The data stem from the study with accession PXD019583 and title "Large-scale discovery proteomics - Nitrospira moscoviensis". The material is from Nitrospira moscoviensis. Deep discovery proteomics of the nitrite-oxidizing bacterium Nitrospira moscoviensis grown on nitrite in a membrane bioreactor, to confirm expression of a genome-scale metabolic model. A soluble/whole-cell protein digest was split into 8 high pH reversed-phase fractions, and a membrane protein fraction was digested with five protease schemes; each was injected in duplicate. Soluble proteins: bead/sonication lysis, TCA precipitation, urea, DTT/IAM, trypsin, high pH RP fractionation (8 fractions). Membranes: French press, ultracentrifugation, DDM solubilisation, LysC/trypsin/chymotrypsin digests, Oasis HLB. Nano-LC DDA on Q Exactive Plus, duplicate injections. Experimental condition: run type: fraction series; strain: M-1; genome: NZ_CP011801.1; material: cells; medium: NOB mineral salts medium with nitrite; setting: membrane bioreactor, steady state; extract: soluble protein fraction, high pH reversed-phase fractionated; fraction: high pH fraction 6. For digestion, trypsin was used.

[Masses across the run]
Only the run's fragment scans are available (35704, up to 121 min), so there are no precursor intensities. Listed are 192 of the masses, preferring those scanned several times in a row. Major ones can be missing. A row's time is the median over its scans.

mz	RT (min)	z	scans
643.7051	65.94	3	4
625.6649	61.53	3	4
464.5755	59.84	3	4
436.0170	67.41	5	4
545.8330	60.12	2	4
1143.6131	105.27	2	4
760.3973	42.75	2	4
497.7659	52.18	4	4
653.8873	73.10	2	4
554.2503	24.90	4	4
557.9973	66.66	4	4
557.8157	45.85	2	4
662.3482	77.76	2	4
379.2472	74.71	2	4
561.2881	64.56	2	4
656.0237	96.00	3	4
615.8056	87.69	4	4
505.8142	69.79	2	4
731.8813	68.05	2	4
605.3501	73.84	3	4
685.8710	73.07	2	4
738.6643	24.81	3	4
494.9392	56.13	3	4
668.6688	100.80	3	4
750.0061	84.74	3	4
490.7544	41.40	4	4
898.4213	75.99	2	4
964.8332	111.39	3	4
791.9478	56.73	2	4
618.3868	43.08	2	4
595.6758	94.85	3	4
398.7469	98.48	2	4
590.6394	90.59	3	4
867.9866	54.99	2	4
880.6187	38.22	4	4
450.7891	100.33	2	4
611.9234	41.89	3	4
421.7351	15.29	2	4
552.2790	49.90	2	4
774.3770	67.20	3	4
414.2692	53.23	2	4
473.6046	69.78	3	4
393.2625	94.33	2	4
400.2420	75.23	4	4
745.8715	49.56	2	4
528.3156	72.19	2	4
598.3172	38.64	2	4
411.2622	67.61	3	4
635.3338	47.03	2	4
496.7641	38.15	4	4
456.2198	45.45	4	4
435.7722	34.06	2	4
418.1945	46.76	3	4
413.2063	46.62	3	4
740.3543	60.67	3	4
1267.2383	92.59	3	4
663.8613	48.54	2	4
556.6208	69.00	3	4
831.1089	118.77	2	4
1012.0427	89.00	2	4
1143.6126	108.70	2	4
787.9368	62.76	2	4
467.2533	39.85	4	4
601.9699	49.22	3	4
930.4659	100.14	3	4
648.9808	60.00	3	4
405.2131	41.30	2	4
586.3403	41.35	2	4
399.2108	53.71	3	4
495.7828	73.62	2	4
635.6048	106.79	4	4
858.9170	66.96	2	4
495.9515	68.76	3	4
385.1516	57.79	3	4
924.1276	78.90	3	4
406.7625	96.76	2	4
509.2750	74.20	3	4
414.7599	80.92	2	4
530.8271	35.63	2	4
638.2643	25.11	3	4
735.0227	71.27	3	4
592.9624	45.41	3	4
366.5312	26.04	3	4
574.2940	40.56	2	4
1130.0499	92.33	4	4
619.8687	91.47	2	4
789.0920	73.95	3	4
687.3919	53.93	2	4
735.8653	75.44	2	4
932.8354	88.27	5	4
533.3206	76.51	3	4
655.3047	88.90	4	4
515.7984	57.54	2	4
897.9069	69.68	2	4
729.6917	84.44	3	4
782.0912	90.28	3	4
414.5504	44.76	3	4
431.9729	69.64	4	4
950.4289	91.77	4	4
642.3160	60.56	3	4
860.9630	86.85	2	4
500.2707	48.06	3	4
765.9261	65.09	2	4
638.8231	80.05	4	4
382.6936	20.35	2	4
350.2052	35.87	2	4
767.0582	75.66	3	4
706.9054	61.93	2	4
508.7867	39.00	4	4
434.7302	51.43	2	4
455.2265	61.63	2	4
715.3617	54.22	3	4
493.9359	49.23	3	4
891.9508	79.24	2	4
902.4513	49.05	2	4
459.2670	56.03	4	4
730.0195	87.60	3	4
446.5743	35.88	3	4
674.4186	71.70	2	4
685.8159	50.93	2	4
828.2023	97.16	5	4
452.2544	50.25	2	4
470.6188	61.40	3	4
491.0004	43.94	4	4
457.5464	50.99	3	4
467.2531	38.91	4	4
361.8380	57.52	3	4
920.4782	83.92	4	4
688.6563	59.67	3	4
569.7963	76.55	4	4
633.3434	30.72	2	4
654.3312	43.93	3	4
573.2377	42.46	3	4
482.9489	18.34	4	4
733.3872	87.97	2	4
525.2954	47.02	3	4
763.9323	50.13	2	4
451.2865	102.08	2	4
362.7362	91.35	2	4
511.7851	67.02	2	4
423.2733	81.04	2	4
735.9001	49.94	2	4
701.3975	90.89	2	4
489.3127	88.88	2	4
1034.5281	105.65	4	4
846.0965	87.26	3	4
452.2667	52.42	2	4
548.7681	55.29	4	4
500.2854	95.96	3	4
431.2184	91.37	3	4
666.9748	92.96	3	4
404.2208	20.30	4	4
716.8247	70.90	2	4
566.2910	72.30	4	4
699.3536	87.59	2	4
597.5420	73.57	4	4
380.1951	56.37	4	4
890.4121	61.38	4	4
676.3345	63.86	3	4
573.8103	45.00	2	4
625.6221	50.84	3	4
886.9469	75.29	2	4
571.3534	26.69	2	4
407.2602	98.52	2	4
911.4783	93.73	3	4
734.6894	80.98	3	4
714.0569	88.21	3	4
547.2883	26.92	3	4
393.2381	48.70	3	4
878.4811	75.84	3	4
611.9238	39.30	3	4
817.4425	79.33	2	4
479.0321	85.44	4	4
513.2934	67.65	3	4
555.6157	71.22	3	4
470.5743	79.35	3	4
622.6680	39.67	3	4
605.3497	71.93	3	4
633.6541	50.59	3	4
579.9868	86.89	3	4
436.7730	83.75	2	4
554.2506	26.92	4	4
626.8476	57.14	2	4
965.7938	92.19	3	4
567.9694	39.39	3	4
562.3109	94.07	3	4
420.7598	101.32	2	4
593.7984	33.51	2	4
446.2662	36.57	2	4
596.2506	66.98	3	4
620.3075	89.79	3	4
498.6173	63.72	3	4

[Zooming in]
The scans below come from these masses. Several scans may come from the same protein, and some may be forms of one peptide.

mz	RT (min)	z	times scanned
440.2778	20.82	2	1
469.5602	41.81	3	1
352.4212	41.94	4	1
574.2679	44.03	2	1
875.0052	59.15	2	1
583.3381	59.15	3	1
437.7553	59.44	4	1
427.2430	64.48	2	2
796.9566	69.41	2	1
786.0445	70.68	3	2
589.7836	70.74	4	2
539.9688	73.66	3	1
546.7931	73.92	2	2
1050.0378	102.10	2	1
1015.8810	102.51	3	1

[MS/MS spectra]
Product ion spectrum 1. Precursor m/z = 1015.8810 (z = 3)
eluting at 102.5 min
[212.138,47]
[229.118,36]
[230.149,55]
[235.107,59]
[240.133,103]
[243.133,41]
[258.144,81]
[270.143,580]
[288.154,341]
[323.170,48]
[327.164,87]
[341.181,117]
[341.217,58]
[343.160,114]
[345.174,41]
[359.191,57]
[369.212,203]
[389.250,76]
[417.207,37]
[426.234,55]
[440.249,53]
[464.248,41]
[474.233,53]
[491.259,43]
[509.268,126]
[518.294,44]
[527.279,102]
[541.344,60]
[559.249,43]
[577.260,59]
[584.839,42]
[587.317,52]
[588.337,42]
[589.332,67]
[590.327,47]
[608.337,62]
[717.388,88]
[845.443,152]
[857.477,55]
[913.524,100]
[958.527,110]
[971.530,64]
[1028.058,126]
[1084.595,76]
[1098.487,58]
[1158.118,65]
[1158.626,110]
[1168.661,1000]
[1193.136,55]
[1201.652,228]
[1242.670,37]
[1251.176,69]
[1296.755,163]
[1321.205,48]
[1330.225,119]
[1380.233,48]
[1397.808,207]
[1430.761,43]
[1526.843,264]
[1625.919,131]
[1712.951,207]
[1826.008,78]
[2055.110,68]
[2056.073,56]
Peak identities: [(389.250, "y3 +TLR"), (518.294, "y4 +E"), (589.332, "y5 +A"), (717.388, "y6 +Q"), (845.443, "y7 +Q"), (958.527, "y8 +L"), (1168.661, "y10 +PL"), (584.839, "y10++"), (1296.755, "y11 +K"), (1397.808, "y12 +T"), (1526.843, "y13 +E"), (1625.919, "y14 +V"), (1712.951, "y15 +S"), (1826.008, "y16 +L"), (913.524, "y16++"), (2055.110, "y18 +ND"), (1028.058, "y18++"), (1084.595, "y19++ +L"), (1158.118, "y20++ +F"), (1201.652, "y21++ +S"), (1251.176, "y22++ +V"), (1330.225, "y24++ +GT"), (288.154, "b3 +SVT"), (1193.136, "y21-NH3++"), (1242.670, "y22-NH3++"), (1321.205, "y24-H2O++"), (270.143, "b3-H2O"), (369.212, "b4-H2O"), (426.234, "b5-H2O"), (527.279, "b6-H2O"), (212.138, "TK-H2O internal"), (229.118, "DL internal"), (230.149, "TK internal"), (235.107, "SF internal"), (240.133, "TVG-H2O internal"), (258.144, "TVG internal"), (341.181, "ETK-H2O internal"), (343.160, "LND internal"), (345.174, "GTVS internal"), (359.191, "ETK internal"), (1158.626, "y20++ iso1")]
Matches: {"SVTVGTVSFLNDLSVETKPLLQQAETLR": "very strong, 99%"}
Protein: P-type copper-exporting ATPase (actP, A0A0K2GE73)

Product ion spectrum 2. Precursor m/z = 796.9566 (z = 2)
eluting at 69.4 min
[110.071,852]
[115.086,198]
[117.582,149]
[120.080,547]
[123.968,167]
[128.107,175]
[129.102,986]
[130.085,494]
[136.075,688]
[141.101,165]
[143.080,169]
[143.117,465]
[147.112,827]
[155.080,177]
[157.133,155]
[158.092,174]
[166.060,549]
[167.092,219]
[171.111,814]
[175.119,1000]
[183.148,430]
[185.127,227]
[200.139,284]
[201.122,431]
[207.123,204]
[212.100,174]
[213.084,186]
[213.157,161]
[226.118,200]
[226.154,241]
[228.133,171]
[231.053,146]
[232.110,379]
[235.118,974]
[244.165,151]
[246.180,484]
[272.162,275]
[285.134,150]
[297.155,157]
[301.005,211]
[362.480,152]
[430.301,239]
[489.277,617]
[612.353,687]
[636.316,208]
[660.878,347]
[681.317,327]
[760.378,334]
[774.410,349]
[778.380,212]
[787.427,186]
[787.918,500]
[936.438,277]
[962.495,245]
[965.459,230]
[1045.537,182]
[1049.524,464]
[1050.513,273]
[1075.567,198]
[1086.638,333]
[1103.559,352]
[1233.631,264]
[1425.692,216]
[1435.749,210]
Peak identities: [(147.112, "y1 +K"), (246.180, "y2 +V"), (430.301, "y4 +AL"), (1086.638, "y10"), (612.353, "y11++ +H"), (660.878, "y12++ +P"), (171.111, "b2 +AV"), (272.162, "b3 +T"), (936.438, "b9"), (1049.524, "b10 +L"), (1233.631, "b12 +IA"), (129.102, "y1-H2O"), (130.085, "y1-NH3"), (143.117, "a2"), (244.165, "a3"), (110.071, "imm(H)")]
Matches: {"AVTPHSDIDLIALVK as its M+1 isotope": "very strong, 99%"}
Protein: Polymerase nucleotidyl transferase domain-containing protein (NITMOv2_1696, A0A0K2GAX1)

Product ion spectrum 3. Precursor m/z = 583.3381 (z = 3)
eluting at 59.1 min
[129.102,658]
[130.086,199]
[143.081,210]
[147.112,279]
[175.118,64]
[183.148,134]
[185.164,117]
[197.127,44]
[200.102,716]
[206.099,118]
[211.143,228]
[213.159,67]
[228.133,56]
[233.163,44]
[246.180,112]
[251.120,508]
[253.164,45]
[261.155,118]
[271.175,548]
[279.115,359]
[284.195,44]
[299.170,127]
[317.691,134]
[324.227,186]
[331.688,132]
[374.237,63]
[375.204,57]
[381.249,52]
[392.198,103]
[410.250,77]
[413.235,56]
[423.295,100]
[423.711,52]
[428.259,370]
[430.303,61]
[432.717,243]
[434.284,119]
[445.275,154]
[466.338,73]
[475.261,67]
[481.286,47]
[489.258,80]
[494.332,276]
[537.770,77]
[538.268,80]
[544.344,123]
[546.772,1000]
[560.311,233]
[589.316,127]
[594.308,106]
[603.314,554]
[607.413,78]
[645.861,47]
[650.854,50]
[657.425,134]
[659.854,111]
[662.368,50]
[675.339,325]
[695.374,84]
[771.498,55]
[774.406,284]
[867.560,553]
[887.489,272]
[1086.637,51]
Peak identities: [(147.112, "y1 +K"), (246.180, "y2 +V"), (430.303, "y4 +AL"), (771.498, "y7 +DLI"), (1086.637, "y10 +SDI"), (428.259, "b4"), (662.368, "b6 +PH"), (331.688, "b6++"), (375.204, "b7++ +S"), (432.717, "b8++ +D"), (489.258, "b9++ +I"), (546.772, "b10++ +D"), (603.314, "b11++ +L"), (659.854, "b12++ +I"), (695.374, "b13++ +A"), (129.102, "y1-H2O"), (130.086, "y1-NH3"), (410.250, "b4-H2O"), (423.711, "b8-H2O++"), (537.770, "b10-H2O++"), (594.308, "b11-H2O++"), (650.854, "b12-H2O++"), (284.195, "ALV internal"), (413.235, "DLIA internal"), (538.268, "b10-H2O++ iso1")]
Matches: {"RAVTPHSDIDLIALVK": "very strong, 99%"}
Protein: Polymerase nucleotidyl transferase domain-containing protein (NITMOv2_1696, A0A0K2GAX1)
Looks chimeric with: AAGVPLIVAINK (2+, m/z 583.37): b2 143.081, b3 200.102, y2 261.155, b4 299.170, y3 374.237, y4 445.275, y5 544.344, y6 657.425, y8 867.560

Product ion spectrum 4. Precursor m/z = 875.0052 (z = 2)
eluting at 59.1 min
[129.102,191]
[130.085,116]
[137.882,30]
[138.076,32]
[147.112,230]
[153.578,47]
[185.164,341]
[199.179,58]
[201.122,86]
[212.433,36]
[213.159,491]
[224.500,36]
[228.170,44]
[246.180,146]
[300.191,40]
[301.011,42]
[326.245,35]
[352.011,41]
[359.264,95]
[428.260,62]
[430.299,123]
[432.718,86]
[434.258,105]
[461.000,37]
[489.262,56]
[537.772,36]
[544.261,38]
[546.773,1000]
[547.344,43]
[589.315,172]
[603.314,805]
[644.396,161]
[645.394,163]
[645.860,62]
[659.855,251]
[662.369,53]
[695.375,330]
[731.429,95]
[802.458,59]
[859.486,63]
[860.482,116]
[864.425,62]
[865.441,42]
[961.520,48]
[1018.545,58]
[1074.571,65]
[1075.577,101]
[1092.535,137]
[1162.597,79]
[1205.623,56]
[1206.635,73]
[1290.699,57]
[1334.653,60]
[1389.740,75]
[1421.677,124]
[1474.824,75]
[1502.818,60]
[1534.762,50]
Peak identities: [(147.112, "y1 +K"), (246.180, "y2 +V"), (359.264, "y3 +L"), (430.299, "y4 +A"), (428.260, "b4"), (662.369, "b6 +PH"), (864.425, "b8 +SD"), (432.718, "b8++"), (489.262, "b9++ +I"), (1092.535, "b10 +D"), (546.773, "b10++"), (1205.623, "b11 +L"), (603.314, "b11++"), (659.855, "b12++ +I"), (1389.740, "b13 +A"), (695.375, "b13++"), (1502.818, "b14 +L"), (129.102, "y1-H2O"), (130.085, "y1-NH3"), (228.170, "y2-H2O"), (537.772, "b10-H2O++"), (1474.824, "a14"), (185.164, "LV-CO internal"), (201.122, "VT internal"), (213.159, "LV internal"), (1206.635, "b11 iso1")]
Matches: {"RAVTPHSDIDLIALVK as its M+1 isotope": "very strong, 99%"}
Protein: Polymerase nucleotidyl transferase domain-containing protein (NITMOv2_1696, A0A0K2GAX1)

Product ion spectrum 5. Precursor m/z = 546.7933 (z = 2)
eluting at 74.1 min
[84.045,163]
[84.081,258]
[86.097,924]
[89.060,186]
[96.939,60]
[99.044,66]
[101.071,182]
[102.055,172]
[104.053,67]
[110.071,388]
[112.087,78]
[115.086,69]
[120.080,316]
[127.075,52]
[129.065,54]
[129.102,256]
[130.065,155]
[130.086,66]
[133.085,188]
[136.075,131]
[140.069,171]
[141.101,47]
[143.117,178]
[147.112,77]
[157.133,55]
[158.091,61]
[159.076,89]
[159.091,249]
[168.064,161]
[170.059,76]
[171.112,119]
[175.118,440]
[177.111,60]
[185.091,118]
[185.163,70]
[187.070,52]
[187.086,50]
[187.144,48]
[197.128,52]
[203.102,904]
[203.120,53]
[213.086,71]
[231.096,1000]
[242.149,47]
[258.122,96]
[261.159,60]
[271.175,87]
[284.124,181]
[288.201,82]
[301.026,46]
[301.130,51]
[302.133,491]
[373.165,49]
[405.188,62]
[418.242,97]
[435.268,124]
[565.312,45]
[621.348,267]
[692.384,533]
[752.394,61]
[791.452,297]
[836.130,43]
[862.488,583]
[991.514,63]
Peak identities: [(175.118, "y1 +R"), (288.201, "y2 +L"), (435.268, "y3 +F"), (621.348, "y4 +W"), (692.384, "y5 +A"), (791.452, "y6 +V"), (862.488, "y7 +A"), (231.096, "b2 +TE"), (302.133, "b3 +A"), (158.091, "y1-NH3"), (271.175, "y2-NH3"), (418.242, "y3-NH3"), (213.086, "b2-H2O"), (284.124, "b3-H2O"), (203.102, "a2"), (143.117, "AV-CO internal"), (171.112, "AV internal"), (242.149, "AVA internal"), (258.122, "AW internal"), (261.159, "FL internal"), (405.188, "AWF internal"), (84.045, "imm(E-H2O)"), (86.097, "imm(L/I)"), (102.055, "imm(E)"), (112.087, "imm(R-NH3)"), (120.080, "imm(F)"), (159.091, "imm(W)")]
Matches: {"TEAVAWFLR": "very strong, 99%"}
Protein: Transcriptional regulatory protein DevR (DosR) (devR, A0A0K2G7Q0)

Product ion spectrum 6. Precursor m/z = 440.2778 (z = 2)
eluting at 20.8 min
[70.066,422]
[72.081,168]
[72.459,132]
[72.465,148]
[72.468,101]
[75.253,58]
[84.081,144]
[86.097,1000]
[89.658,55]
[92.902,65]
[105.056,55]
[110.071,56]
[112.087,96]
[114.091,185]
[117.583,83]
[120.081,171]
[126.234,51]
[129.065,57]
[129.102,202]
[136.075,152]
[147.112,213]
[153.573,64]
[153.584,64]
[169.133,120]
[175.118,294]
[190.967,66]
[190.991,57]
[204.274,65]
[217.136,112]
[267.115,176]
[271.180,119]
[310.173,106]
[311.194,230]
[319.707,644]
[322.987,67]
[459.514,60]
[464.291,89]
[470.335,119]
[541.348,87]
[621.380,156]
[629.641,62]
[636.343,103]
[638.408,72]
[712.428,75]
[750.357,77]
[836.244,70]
Peak identities: [(175.118, "y1 +R"), (271.180, "y4++ +PLR"), (638.408, "y5 +P"), (319.707, "y5++"), (129.065, "b2 +AG"), (621.380, "y5-NH3"), (311.194, "y5-NH3++"), (70.066, "imm(P)"), (86.097, "imm(L/I)"), (112.087, "imm(R-NH3)")]
Matches: {"AGLPPLRR": "weak, 55%"}
Protein: Phosphomethylpyrimidine synthase (thiC, A0A0K2G9W3), if the peptide is right

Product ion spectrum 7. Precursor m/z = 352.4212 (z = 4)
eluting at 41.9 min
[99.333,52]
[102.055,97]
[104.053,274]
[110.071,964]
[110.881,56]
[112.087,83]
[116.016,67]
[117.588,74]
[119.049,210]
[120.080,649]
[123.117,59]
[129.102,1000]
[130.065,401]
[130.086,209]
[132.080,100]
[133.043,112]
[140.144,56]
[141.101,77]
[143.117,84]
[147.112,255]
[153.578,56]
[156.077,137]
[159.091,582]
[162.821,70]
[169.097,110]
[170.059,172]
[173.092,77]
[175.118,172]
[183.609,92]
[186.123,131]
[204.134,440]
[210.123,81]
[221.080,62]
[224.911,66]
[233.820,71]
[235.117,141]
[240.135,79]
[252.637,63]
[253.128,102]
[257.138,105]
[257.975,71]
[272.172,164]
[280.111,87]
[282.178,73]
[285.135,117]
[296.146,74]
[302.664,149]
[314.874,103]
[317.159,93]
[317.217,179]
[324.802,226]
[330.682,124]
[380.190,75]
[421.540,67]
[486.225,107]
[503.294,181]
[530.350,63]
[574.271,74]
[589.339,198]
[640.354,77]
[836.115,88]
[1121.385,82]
Peak identities: [(147.112, "y1 +K"), (204.134, "y2 +G"), (317.217, "y3 +L"), (503.294, "y4 +W"), (640.354, "y5 +H"), (574.271, "y9++"), (129.102, "y1-H2O"), (130.086, "y1-NH3"), (186.123, "y2-H2O"), (102.055, "imm(E)"), (104.053, "imm(M)"), (110.071, "imm(H)"), (120.080, "imm(F)"), (133.043, "imm(C(cam))"), (159.091, "imm(W)")]
Matches: {"MKAEC[Carbamidomethyl]FHWLGK": "very strong, 99%"}
Protein: Polymerase nucleotidyl transferase domain-containing protein (NITMOv2_1696, A0A0K2GAX1)

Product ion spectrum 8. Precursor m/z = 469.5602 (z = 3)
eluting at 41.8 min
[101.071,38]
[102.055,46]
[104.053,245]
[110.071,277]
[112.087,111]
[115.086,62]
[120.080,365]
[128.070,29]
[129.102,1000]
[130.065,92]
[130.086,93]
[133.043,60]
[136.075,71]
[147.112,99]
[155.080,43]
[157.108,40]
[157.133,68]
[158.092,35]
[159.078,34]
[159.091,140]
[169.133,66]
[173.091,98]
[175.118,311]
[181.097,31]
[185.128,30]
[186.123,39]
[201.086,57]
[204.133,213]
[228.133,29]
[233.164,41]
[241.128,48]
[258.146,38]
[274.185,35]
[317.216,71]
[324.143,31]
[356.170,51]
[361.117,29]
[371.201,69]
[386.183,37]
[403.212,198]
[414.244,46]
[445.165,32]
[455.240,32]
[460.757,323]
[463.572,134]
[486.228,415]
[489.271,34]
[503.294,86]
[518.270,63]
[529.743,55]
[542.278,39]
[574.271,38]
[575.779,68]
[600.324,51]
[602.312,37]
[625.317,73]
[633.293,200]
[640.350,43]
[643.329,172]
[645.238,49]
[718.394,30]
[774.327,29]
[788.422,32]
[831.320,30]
Same neutral mass as scan 7, at another charge and at about the same time. Recurring here: that scan's y1, y2, y3, y4, y5 and y9++.
Peak identities: [(147.112, "y1 +K"), (204.133, "y2 +G"), (317.216, "y3 +L"), (503.294, "y4 +W"), (640.350, "y5 +H"), (574.271, "y9++"), (129.102, "y1-H2O"), (130.086, "y1-NH3"), (186.123, "y2-H2O"), (529.743, "y8-H2O++"), (361.117, "AEC[Carbamidomethyl] internal"), (445.165, "C[Carbamidomethyl]FH internal"), (102.055, "imm(E)"), (104.053, "imm(M)"), (110.071, "imm(H)"), (120.080, "imm(F)"), (133.043, "imm(C(cam))"), (159.091, "imm(W)")]
Matches: {"MKAEC[Carbamidomethyl]FHWLGK": "very strong, 99%"}
Protein: Polymerase nucleotidyl transferase domain-containing protein (NITMOv2_1696, A0A0K2GAX1)
Looks chimeric with: RVDDFLTRPMR (3+, m/z 469.25): y1 175.118, b3 371.201, y3 403.212, b4 486.228, b5 633.293

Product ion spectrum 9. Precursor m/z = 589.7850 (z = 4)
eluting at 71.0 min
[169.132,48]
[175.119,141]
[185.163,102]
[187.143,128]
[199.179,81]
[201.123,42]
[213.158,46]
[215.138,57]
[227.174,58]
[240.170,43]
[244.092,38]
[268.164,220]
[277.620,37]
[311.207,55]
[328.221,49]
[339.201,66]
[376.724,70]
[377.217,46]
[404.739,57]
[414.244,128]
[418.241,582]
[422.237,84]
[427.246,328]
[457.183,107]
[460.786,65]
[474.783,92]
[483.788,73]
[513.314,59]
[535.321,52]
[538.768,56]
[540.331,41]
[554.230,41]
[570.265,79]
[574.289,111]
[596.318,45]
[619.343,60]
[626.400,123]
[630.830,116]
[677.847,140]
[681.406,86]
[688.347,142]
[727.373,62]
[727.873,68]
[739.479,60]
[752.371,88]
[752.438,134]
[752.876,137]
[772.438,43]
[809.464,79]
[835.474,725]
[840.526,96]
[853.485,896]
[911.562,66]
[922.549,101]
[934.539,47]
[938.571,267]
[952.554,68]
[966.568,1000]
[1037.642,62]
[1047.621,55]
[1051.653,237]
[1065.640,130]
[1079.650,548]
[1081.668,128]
Peak identities: [(175.119, "y1 +R"), (377.217, "y3 +TT"), (619.343, "y5 +LE"), (538.768, "y9++"), (574.289, "y10++ +A"), (630.830, "y11++ +L"), (688.347, "y12++ +D"), (752.371, "y14++ +GA"), (457.183, "b4"), (570.265, "b5 +I"), (752.876, "y14++ iso1")]
Matches: {"GFHDIPWGADLAGREDLETTR": "strong, 90%"}
Protein: Lipoprotein (NITMOv2_0600, A0A0K2G7T7)

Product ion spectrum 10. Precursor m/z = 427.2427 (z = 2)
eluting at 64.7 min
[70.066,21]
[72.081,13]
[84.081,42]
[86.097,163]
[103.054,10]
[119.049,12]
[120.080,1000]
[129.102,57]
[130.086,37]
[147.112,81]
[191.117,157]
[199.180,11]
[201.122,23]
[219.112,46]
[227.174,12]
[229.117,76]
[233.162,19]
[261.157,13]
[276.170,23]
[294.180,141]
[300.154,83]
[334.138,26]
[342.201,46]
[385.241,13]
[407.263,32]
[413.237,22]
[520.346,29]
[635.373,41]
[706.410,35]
Peak identities: [(147.112, "y1 +K"), (294.180, "y2 +F"), (407.263, "y3 +L"), (520.346, "y4 +L"), (635.373, "y5 +D"), (706.410, "y6 +A"), (219.112, "b2 +FA"), (334.138, "b3 +D"), (129.102, "y1-H2O"), (130.086, "y1-NH3"), (276.170, "y2-H2O"), (191.117, "a2"), (199.180, "LL-CO internal"), (201.122, "DL-CO internal"), (227.174, "LL internal"), (229.117, "DL internal"), (233.162, "LF-CO internal"), (261.157, "LF internal"), (300.154, "ADL internal"), (342.201, "DLL internal"), (413.237, "ADLL internal"), (84.081, "imm(K-NH3)"), (86.097, "imm(L/I)"), (120.080, "imm(F)")]
Matches: {"FADLLFK": "very strong, 99%"}
Protein: Polymerase nucleotidyl transferase domain-containing protein (NITMOv2_1696, A0A0K2GAX1)

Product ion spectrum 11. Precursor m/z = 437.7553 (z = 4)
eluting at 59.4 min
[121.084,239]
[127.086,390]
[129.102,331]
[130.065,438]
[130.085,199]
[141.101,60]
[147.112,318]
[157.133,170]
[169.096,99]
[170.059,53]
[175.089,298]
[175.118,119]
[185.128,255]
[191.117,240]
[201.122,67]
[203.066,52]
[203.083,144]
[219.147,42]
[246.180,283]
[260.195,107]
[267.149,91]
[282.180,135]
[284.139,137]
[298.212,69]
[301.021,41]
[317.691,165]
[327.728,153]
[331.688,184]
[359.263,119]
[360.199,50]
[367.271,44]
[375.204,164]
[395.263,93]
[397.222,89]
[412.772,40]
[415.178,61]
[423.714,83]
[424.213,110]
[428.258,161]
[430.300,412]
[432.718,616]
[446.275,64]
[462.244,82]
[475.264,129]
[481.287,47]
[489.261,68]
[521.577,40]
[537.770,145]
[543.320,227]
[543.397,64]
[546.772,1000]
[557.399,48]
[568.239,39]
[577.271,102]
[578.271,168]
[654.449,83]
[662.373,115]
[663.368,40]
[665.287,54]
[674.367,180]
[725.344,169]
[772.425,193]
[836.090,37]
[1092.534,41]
Same neutral mass as scan 3, in a different charge state and at about the same time. Shared peaks include scan 3's b6++, b7++, b8++, b9++, b10++, y1, y2 and y4.
Peak identities: [(147.112, "y1 +K"), (246.180, "y2 +V"), (359.263, "y3 +L"), (430.300, "y4 +A"), (428.258, "b4"), (662.373, "b6 +PH"), (331.688, "b6++"), (375.204, "b7++ +S"), (432.718, "b8++ +D"), (489.261, "b9++ +I"), (1092.534, "b10 +D"), (546.772, "b10++"), (129.102, "y1-H2O"), (130.085, "y1-NH3"), (423.714, "b8-H2O++"), (537.770, "b10-H2O++"), (157.133, "IA-CO internal"), (185.128, "IA internal"), (201.122, "VT internal"), (203.066, "SD internal"), (298.212, "LIA internal"), (665.287, "PHSDID internal")]
Matches: {"RAVTPHSDIDLIALVK": "very strong, 99%"}
Protein: Polymerase nucleotidyl transferase domain-containing protein (NITMOv2_1696, A0A0K2GAX1)

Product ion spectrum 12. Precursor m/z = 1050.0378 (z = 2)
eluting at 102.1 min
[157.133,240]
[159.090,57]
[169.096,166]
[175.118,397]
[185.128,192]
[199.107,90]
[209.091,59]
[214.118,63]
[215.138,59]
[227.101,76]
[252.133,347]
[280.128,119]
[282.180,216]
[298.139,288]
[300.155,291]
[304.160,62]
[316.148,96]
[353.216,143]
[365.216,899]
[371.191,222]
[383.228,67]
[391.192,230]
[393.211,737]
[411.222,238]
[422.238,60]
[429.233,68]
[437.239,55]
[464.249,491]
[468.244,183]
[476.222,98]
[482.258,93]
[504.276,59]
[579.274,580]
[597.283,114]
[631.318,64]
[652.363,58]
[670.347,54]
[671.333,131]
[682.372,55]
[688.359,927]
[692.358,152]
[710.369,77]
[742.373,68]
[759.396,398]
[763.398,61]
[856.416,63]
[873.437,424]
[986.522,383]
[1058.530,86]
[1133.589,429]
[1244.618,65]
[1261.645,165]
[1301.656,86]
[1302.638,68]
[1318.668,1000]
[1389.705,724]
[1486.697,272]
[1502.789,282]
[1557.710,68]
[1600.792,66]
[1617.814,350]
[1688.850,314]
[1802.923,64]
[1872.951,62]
Peak identities: [(175.118, "y1 +R"), (304.160, "y2 +E"), (391.192, "y3 +S"), (504.276, "y4 +L"), (688.359, "y6 +PS"), (759.396, "y7 +A"), (873.437, "y8 +N"), (986.522, "y9 +L"), (1133.589, "y10 +F"), (1261.645, "y11 +Q"), (1318.668, "y12 +G"), (1389.705, "y13 +A"), (1502.789, "y14 +L"), (1617.814, "y15 +D"), (1688.850, "y16 +A"), (227.101, "b2 +EP"), (298.139, "b3 +A"), (411.222, "b4 +L"), (482.258, "b5 +A"), (597.283, "b6 +D"), (710.369, "b7 +L"), (670.347, "y6-H2O"), (671.333, "y6-NH3"), (742.373, "y7-NH3"), (856.416, "y8-NH3"), (1244.618, "y11-NH3"), (1600.792, "y15-NH3"), (209.091, "b2-H2O"), (280.128, "b3-H2O"), (393.211, "b4-H2O"), (464.249, "b5-H2O"), (579.274, "b6-H2O"), (692.358, "b7-H2O"), (763.398, "b8-H2O"), (199.107, "a2"), (383.228, "a4"), (682.372, "a7"), (157.133, "AL-CO internal"), (169.096, "PA internal"), (185.128, "AL internal"), (282.180, "PAL internal"), (300.155, "LAD internal"), (353.216, "PALA internal"), (371.191, "ALAD internal"), (468.244, "PALAD internal")]
Matches: {"EPALADLAGQFLNAPSLSER": "very strong, 99%"}
Protein: Polymerase nucleotidyl transferase domain-containing protein (NITMOv2_1696, A0A0K2GAX1)

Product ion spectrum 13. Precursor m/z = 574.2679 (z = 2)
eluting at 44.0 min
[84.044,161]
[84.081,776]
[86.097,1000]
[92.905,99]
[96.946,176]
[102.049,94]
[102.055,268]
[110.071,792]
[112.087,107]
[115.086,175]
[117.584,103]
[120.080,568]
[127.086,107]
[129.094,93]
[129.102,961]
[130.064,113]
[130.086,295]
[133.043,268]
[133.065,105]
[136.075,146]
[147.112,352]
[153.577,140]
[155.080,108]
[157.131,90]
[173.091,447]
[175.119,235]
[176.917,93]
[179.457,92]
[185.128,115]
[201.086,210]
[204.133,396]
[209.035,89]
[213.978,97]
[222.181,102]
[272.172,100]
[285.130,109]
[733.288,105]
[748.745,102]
Peak identities: [(147.112, "y1 +K"), (204.133, "y2 +G"), (201.086, "b2 +AE"), (129.102, "y1-H2O"), (130.086, "y1-NH3"), (173.091, "a2"), (84.044, "imm(E-H2O)"), (84.081, "imm(K-NH3)"), (86.097, "imm(L/I)"), (102.055, "imm(E)"), (110.071, "imm(H)"), (120.080, "imm(F)"), (133.043, "imm(C(cam))")]
Matches: {"AEC[Carbamidomethyl]FHWLGK": "strong, 90%"}
Protein: Polymerase nucleotidyl transferase domain-containing protein (NITMOv2_1696, A0A0K2GAX1)

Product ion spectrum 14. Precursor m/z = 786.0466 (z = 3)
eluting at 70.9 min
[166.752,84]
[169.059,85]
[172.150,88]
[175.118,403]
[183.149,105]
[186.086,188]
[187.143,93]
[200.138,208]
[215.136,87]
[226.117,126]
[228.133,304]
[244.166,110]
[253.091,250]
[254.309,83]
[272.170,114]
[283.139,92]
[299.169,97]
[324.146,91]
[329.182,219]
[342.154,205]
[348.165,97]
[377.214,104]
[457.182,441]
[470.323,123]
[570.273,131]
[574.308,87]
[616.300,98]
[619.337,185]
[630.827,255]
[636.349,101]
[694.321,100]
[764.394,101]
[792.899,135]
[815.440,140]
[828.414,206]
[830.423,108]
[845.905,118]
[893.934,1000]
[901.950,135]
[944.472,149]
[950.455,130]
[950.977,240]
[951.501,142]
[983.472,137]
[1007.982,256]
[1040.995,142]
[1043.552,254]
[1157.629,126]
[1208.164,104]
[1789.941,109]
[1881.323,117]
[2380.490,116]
The same neutral mass as scan 9, in a different charge state and at about the same time. Shared peaks include that scan's b4, b5, y1, y3, y5 and y11++.
Peak identities: [(175.118, "y1 +R"), (377.214, "y3 +TT"), (619.337, "y5 +LE"), (630.827, "y11++"), (893.934, "y16++"), (1007.982, "y18++ +DI"), (342.154, "b3 +GFH"), (457.182, "b4 +D"), (570.273, "b5 +I"), (1040.995, "b19++"), (324.146, "b3-H2O")]
Matches: {"GFHDIPWGADLAGREDLETTR": "strong, 90%"}
Protein: Lipoprotein (NITMOv2_0600, A0A0K2G7T7)

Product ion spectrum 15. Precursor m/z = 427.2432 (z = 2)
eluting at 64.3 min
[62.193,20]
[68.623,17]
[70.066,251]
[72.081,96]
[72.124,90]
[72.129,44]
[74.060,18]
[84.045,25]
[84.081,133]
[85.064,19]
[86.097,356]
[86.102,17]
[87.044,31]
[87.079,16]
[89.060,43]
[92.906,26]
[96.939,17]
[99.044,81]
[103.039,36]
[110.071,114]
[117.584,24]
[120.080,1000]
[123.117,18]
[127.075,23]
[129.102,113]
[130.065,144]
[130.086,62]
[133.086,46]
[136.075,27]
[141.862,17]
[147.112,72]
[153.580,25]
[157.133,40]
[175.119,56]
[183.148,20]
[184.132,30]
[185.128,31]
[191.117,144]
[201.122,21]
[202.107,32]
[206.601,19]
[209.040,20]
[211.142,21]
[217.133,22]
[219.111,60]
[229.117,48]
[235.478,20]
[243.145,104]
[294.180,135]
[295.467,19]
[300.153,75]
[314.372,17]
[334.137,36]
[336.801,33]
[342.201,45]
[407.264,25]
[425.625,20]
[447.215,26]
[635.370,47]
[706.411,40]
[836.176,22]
The same precursor as scan 10 and at about the same time. Shared peaks include scan 10's b2, b3, y1, y2, y3, y5 and y6.
Peak identities: [(147.112, "y1 +K"), (294.180, "y2 +F"), (407.264, "y3 +L"), (635.370, "y5 +DL"), (706.411, "y6 +A"), (219.111, "b2 +FA"), (334.137, "b3 +D"), (447.215, "b4 +L"), (129.102, "y1-H2O"), (130.086, "y1-NH3"), (191.117, "a2"), (201.122, "DL-CO internal"), (229.117, "DL internal"), (300.153, "ADL internal"), (342.201, "DLL internal"), (84.081, "imm(K-NH3)"), (86.097, "imm(L/I)"), (120.080, "imm(F)")]
Matches: {"FADLLFK": "very strong, 99%"}
Protein: Polymerase nucleotidyl transferase domain-containing protein (NITMOv2_1696, A0A0K2GAX1)

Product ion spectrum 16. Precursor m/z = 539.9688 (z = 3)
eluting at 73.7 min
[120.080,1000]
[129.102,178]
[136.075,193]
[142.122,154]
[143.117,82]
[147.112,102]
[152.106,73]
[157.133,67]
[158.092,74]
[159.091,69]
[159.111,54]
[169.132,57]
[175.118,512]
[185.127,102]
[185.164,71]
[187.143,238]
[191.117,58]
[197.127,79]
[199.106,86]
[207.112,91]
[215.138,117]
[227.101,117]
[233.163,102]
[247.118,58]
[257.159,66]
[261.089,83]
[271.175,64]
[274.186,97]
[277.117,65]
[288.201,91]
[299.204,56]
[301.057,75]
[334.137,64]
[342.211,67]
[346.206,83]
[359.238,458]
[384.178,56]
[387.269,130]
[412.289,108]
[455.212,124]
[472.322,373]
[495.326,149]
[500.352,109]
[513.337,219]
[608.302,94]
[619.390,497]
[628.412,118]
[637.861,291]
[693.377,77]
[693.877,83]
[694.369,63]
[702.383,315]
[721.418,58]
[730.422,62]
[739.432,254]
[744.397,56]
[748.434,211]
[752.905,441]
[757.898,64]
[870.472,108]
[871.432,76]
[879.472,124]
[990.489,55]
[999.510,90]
Peak identities: [(175.118, "y1 +R"), (288.201, "y2 +I"), (359.238, "y3 +A"), (472.322, "y4 +I"), (619.390, "y5 +F"), (748.434, "y6 +E"), (879.472, "y7 +M"), (299.204, "b3 +KGI"), (412.289, "b4 +I"), (513.337, "b5 +T"), (739.432, "b7 +PE"), (870.472, "b8 +M"), (999.510, "b9 +E"), (158.092, "y1-NH3"), (271.175, "y2-NH3"), (342.211, "y3-NH3"), (730.422, "y6-H2O"), (495.326, "b5-H2O"), (721.418, "b7-H2O"), (157.133, "IA-CO internal"), (185.127, "IA internal"), (187.143, "IT-CO internal"), (197.127, "IT-H2O internal"), (199.106, "TP internal"), (215.138, "IT internal"), (227.101, "PE internal"), (261.089, "EM internal"), (277.117, "EF internal"), (120.080, "imm(F)")]
Matches: {"KGIITPEMEFIAIR": "very strong, 99%"}
Protein: Phosphomethylpyrimidine synthase (thiC, A0A0K2G9W3)

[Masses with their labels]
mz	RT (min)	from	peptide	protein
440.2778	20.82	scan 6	AGLPPLRR (uncertain)	thiC, if the peptide is right
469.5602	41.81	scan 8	MKAEC[Carbamidomethyl]FHWLGK	Polymerase nucleotidyl transferase domain-containing protein (A0A0K2GAX1)
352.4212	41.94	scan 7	MKAEC[Carbamidomethyl]FHWLGK	Polymerase nucleotidyl transferase domain-containing protein (A0A0K2GAX1)
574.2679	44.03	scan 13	AEC[Carbamidomethyl]FHWLGK	Polymerase nucleotidyl transferase domain-containing protein (A0A0K2GAX1)
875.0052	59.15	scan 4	RAVTPHSDIDLIALVK as its M+1 isotope	Polymerase nucleotidyl transferase domain-containing protein (A0A0K2GAX1)
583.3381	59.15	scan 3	RAVTPHSDIDLIALVK	Polymerase nucleotidyl transferase domain-containing protein (A0A0K2GAX1)
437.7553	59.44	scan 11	RAVTPHSDIDLIALVK	Polymerase nucleotidyl transferase domain-containing protein (A0A0K2GAX1)
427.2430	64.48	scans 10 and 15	FADLLFK	Polymerase nucleotidyl transferase domain-containing protein (A0A0K2GAX1)
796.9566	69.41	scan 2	AVTPHSDIDLIALVK as its M+1 isotope	Polymerase nucleotidyl transferase domain-containing protein (A0A0K2GAX1)
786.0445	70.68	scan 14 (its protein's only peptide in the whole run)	GFHDIPWGADLAGREDLETTR	Lipoprotein (A0A0K2G7T7) (rests on one peptide)
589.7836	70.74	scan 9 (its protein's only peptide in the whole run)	GFHDIPWGADLAGREDLETTR	Lipoprotein (A0A0K2G7T7) (rests on one peptide)
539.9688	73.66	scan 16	KGIITPEMEFIAIR	thiC
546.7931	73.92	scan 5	TEAVAWFLR	devR
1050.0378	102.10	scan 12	EPALADLAGQFLNAPSLSER	Polymerase nucleotidyl transferase domain-containing protein (A0A0K2GAX1)
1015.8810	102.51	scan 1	SVTVGTVSFLNDLSVETKPLLQQAETLR	actP

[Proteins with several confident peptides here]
- Scans 2, 3, 4, 7, 8, 10, 11, 12, 13 and 15: 6 peptides of Polymerase nucleotidyl transferase domain-containing protein (NITMOv2_1696, A0A0K2GAX1). These scans cover residues 67-82, 161-171, 219-238 and 245-251 of its 260 residues.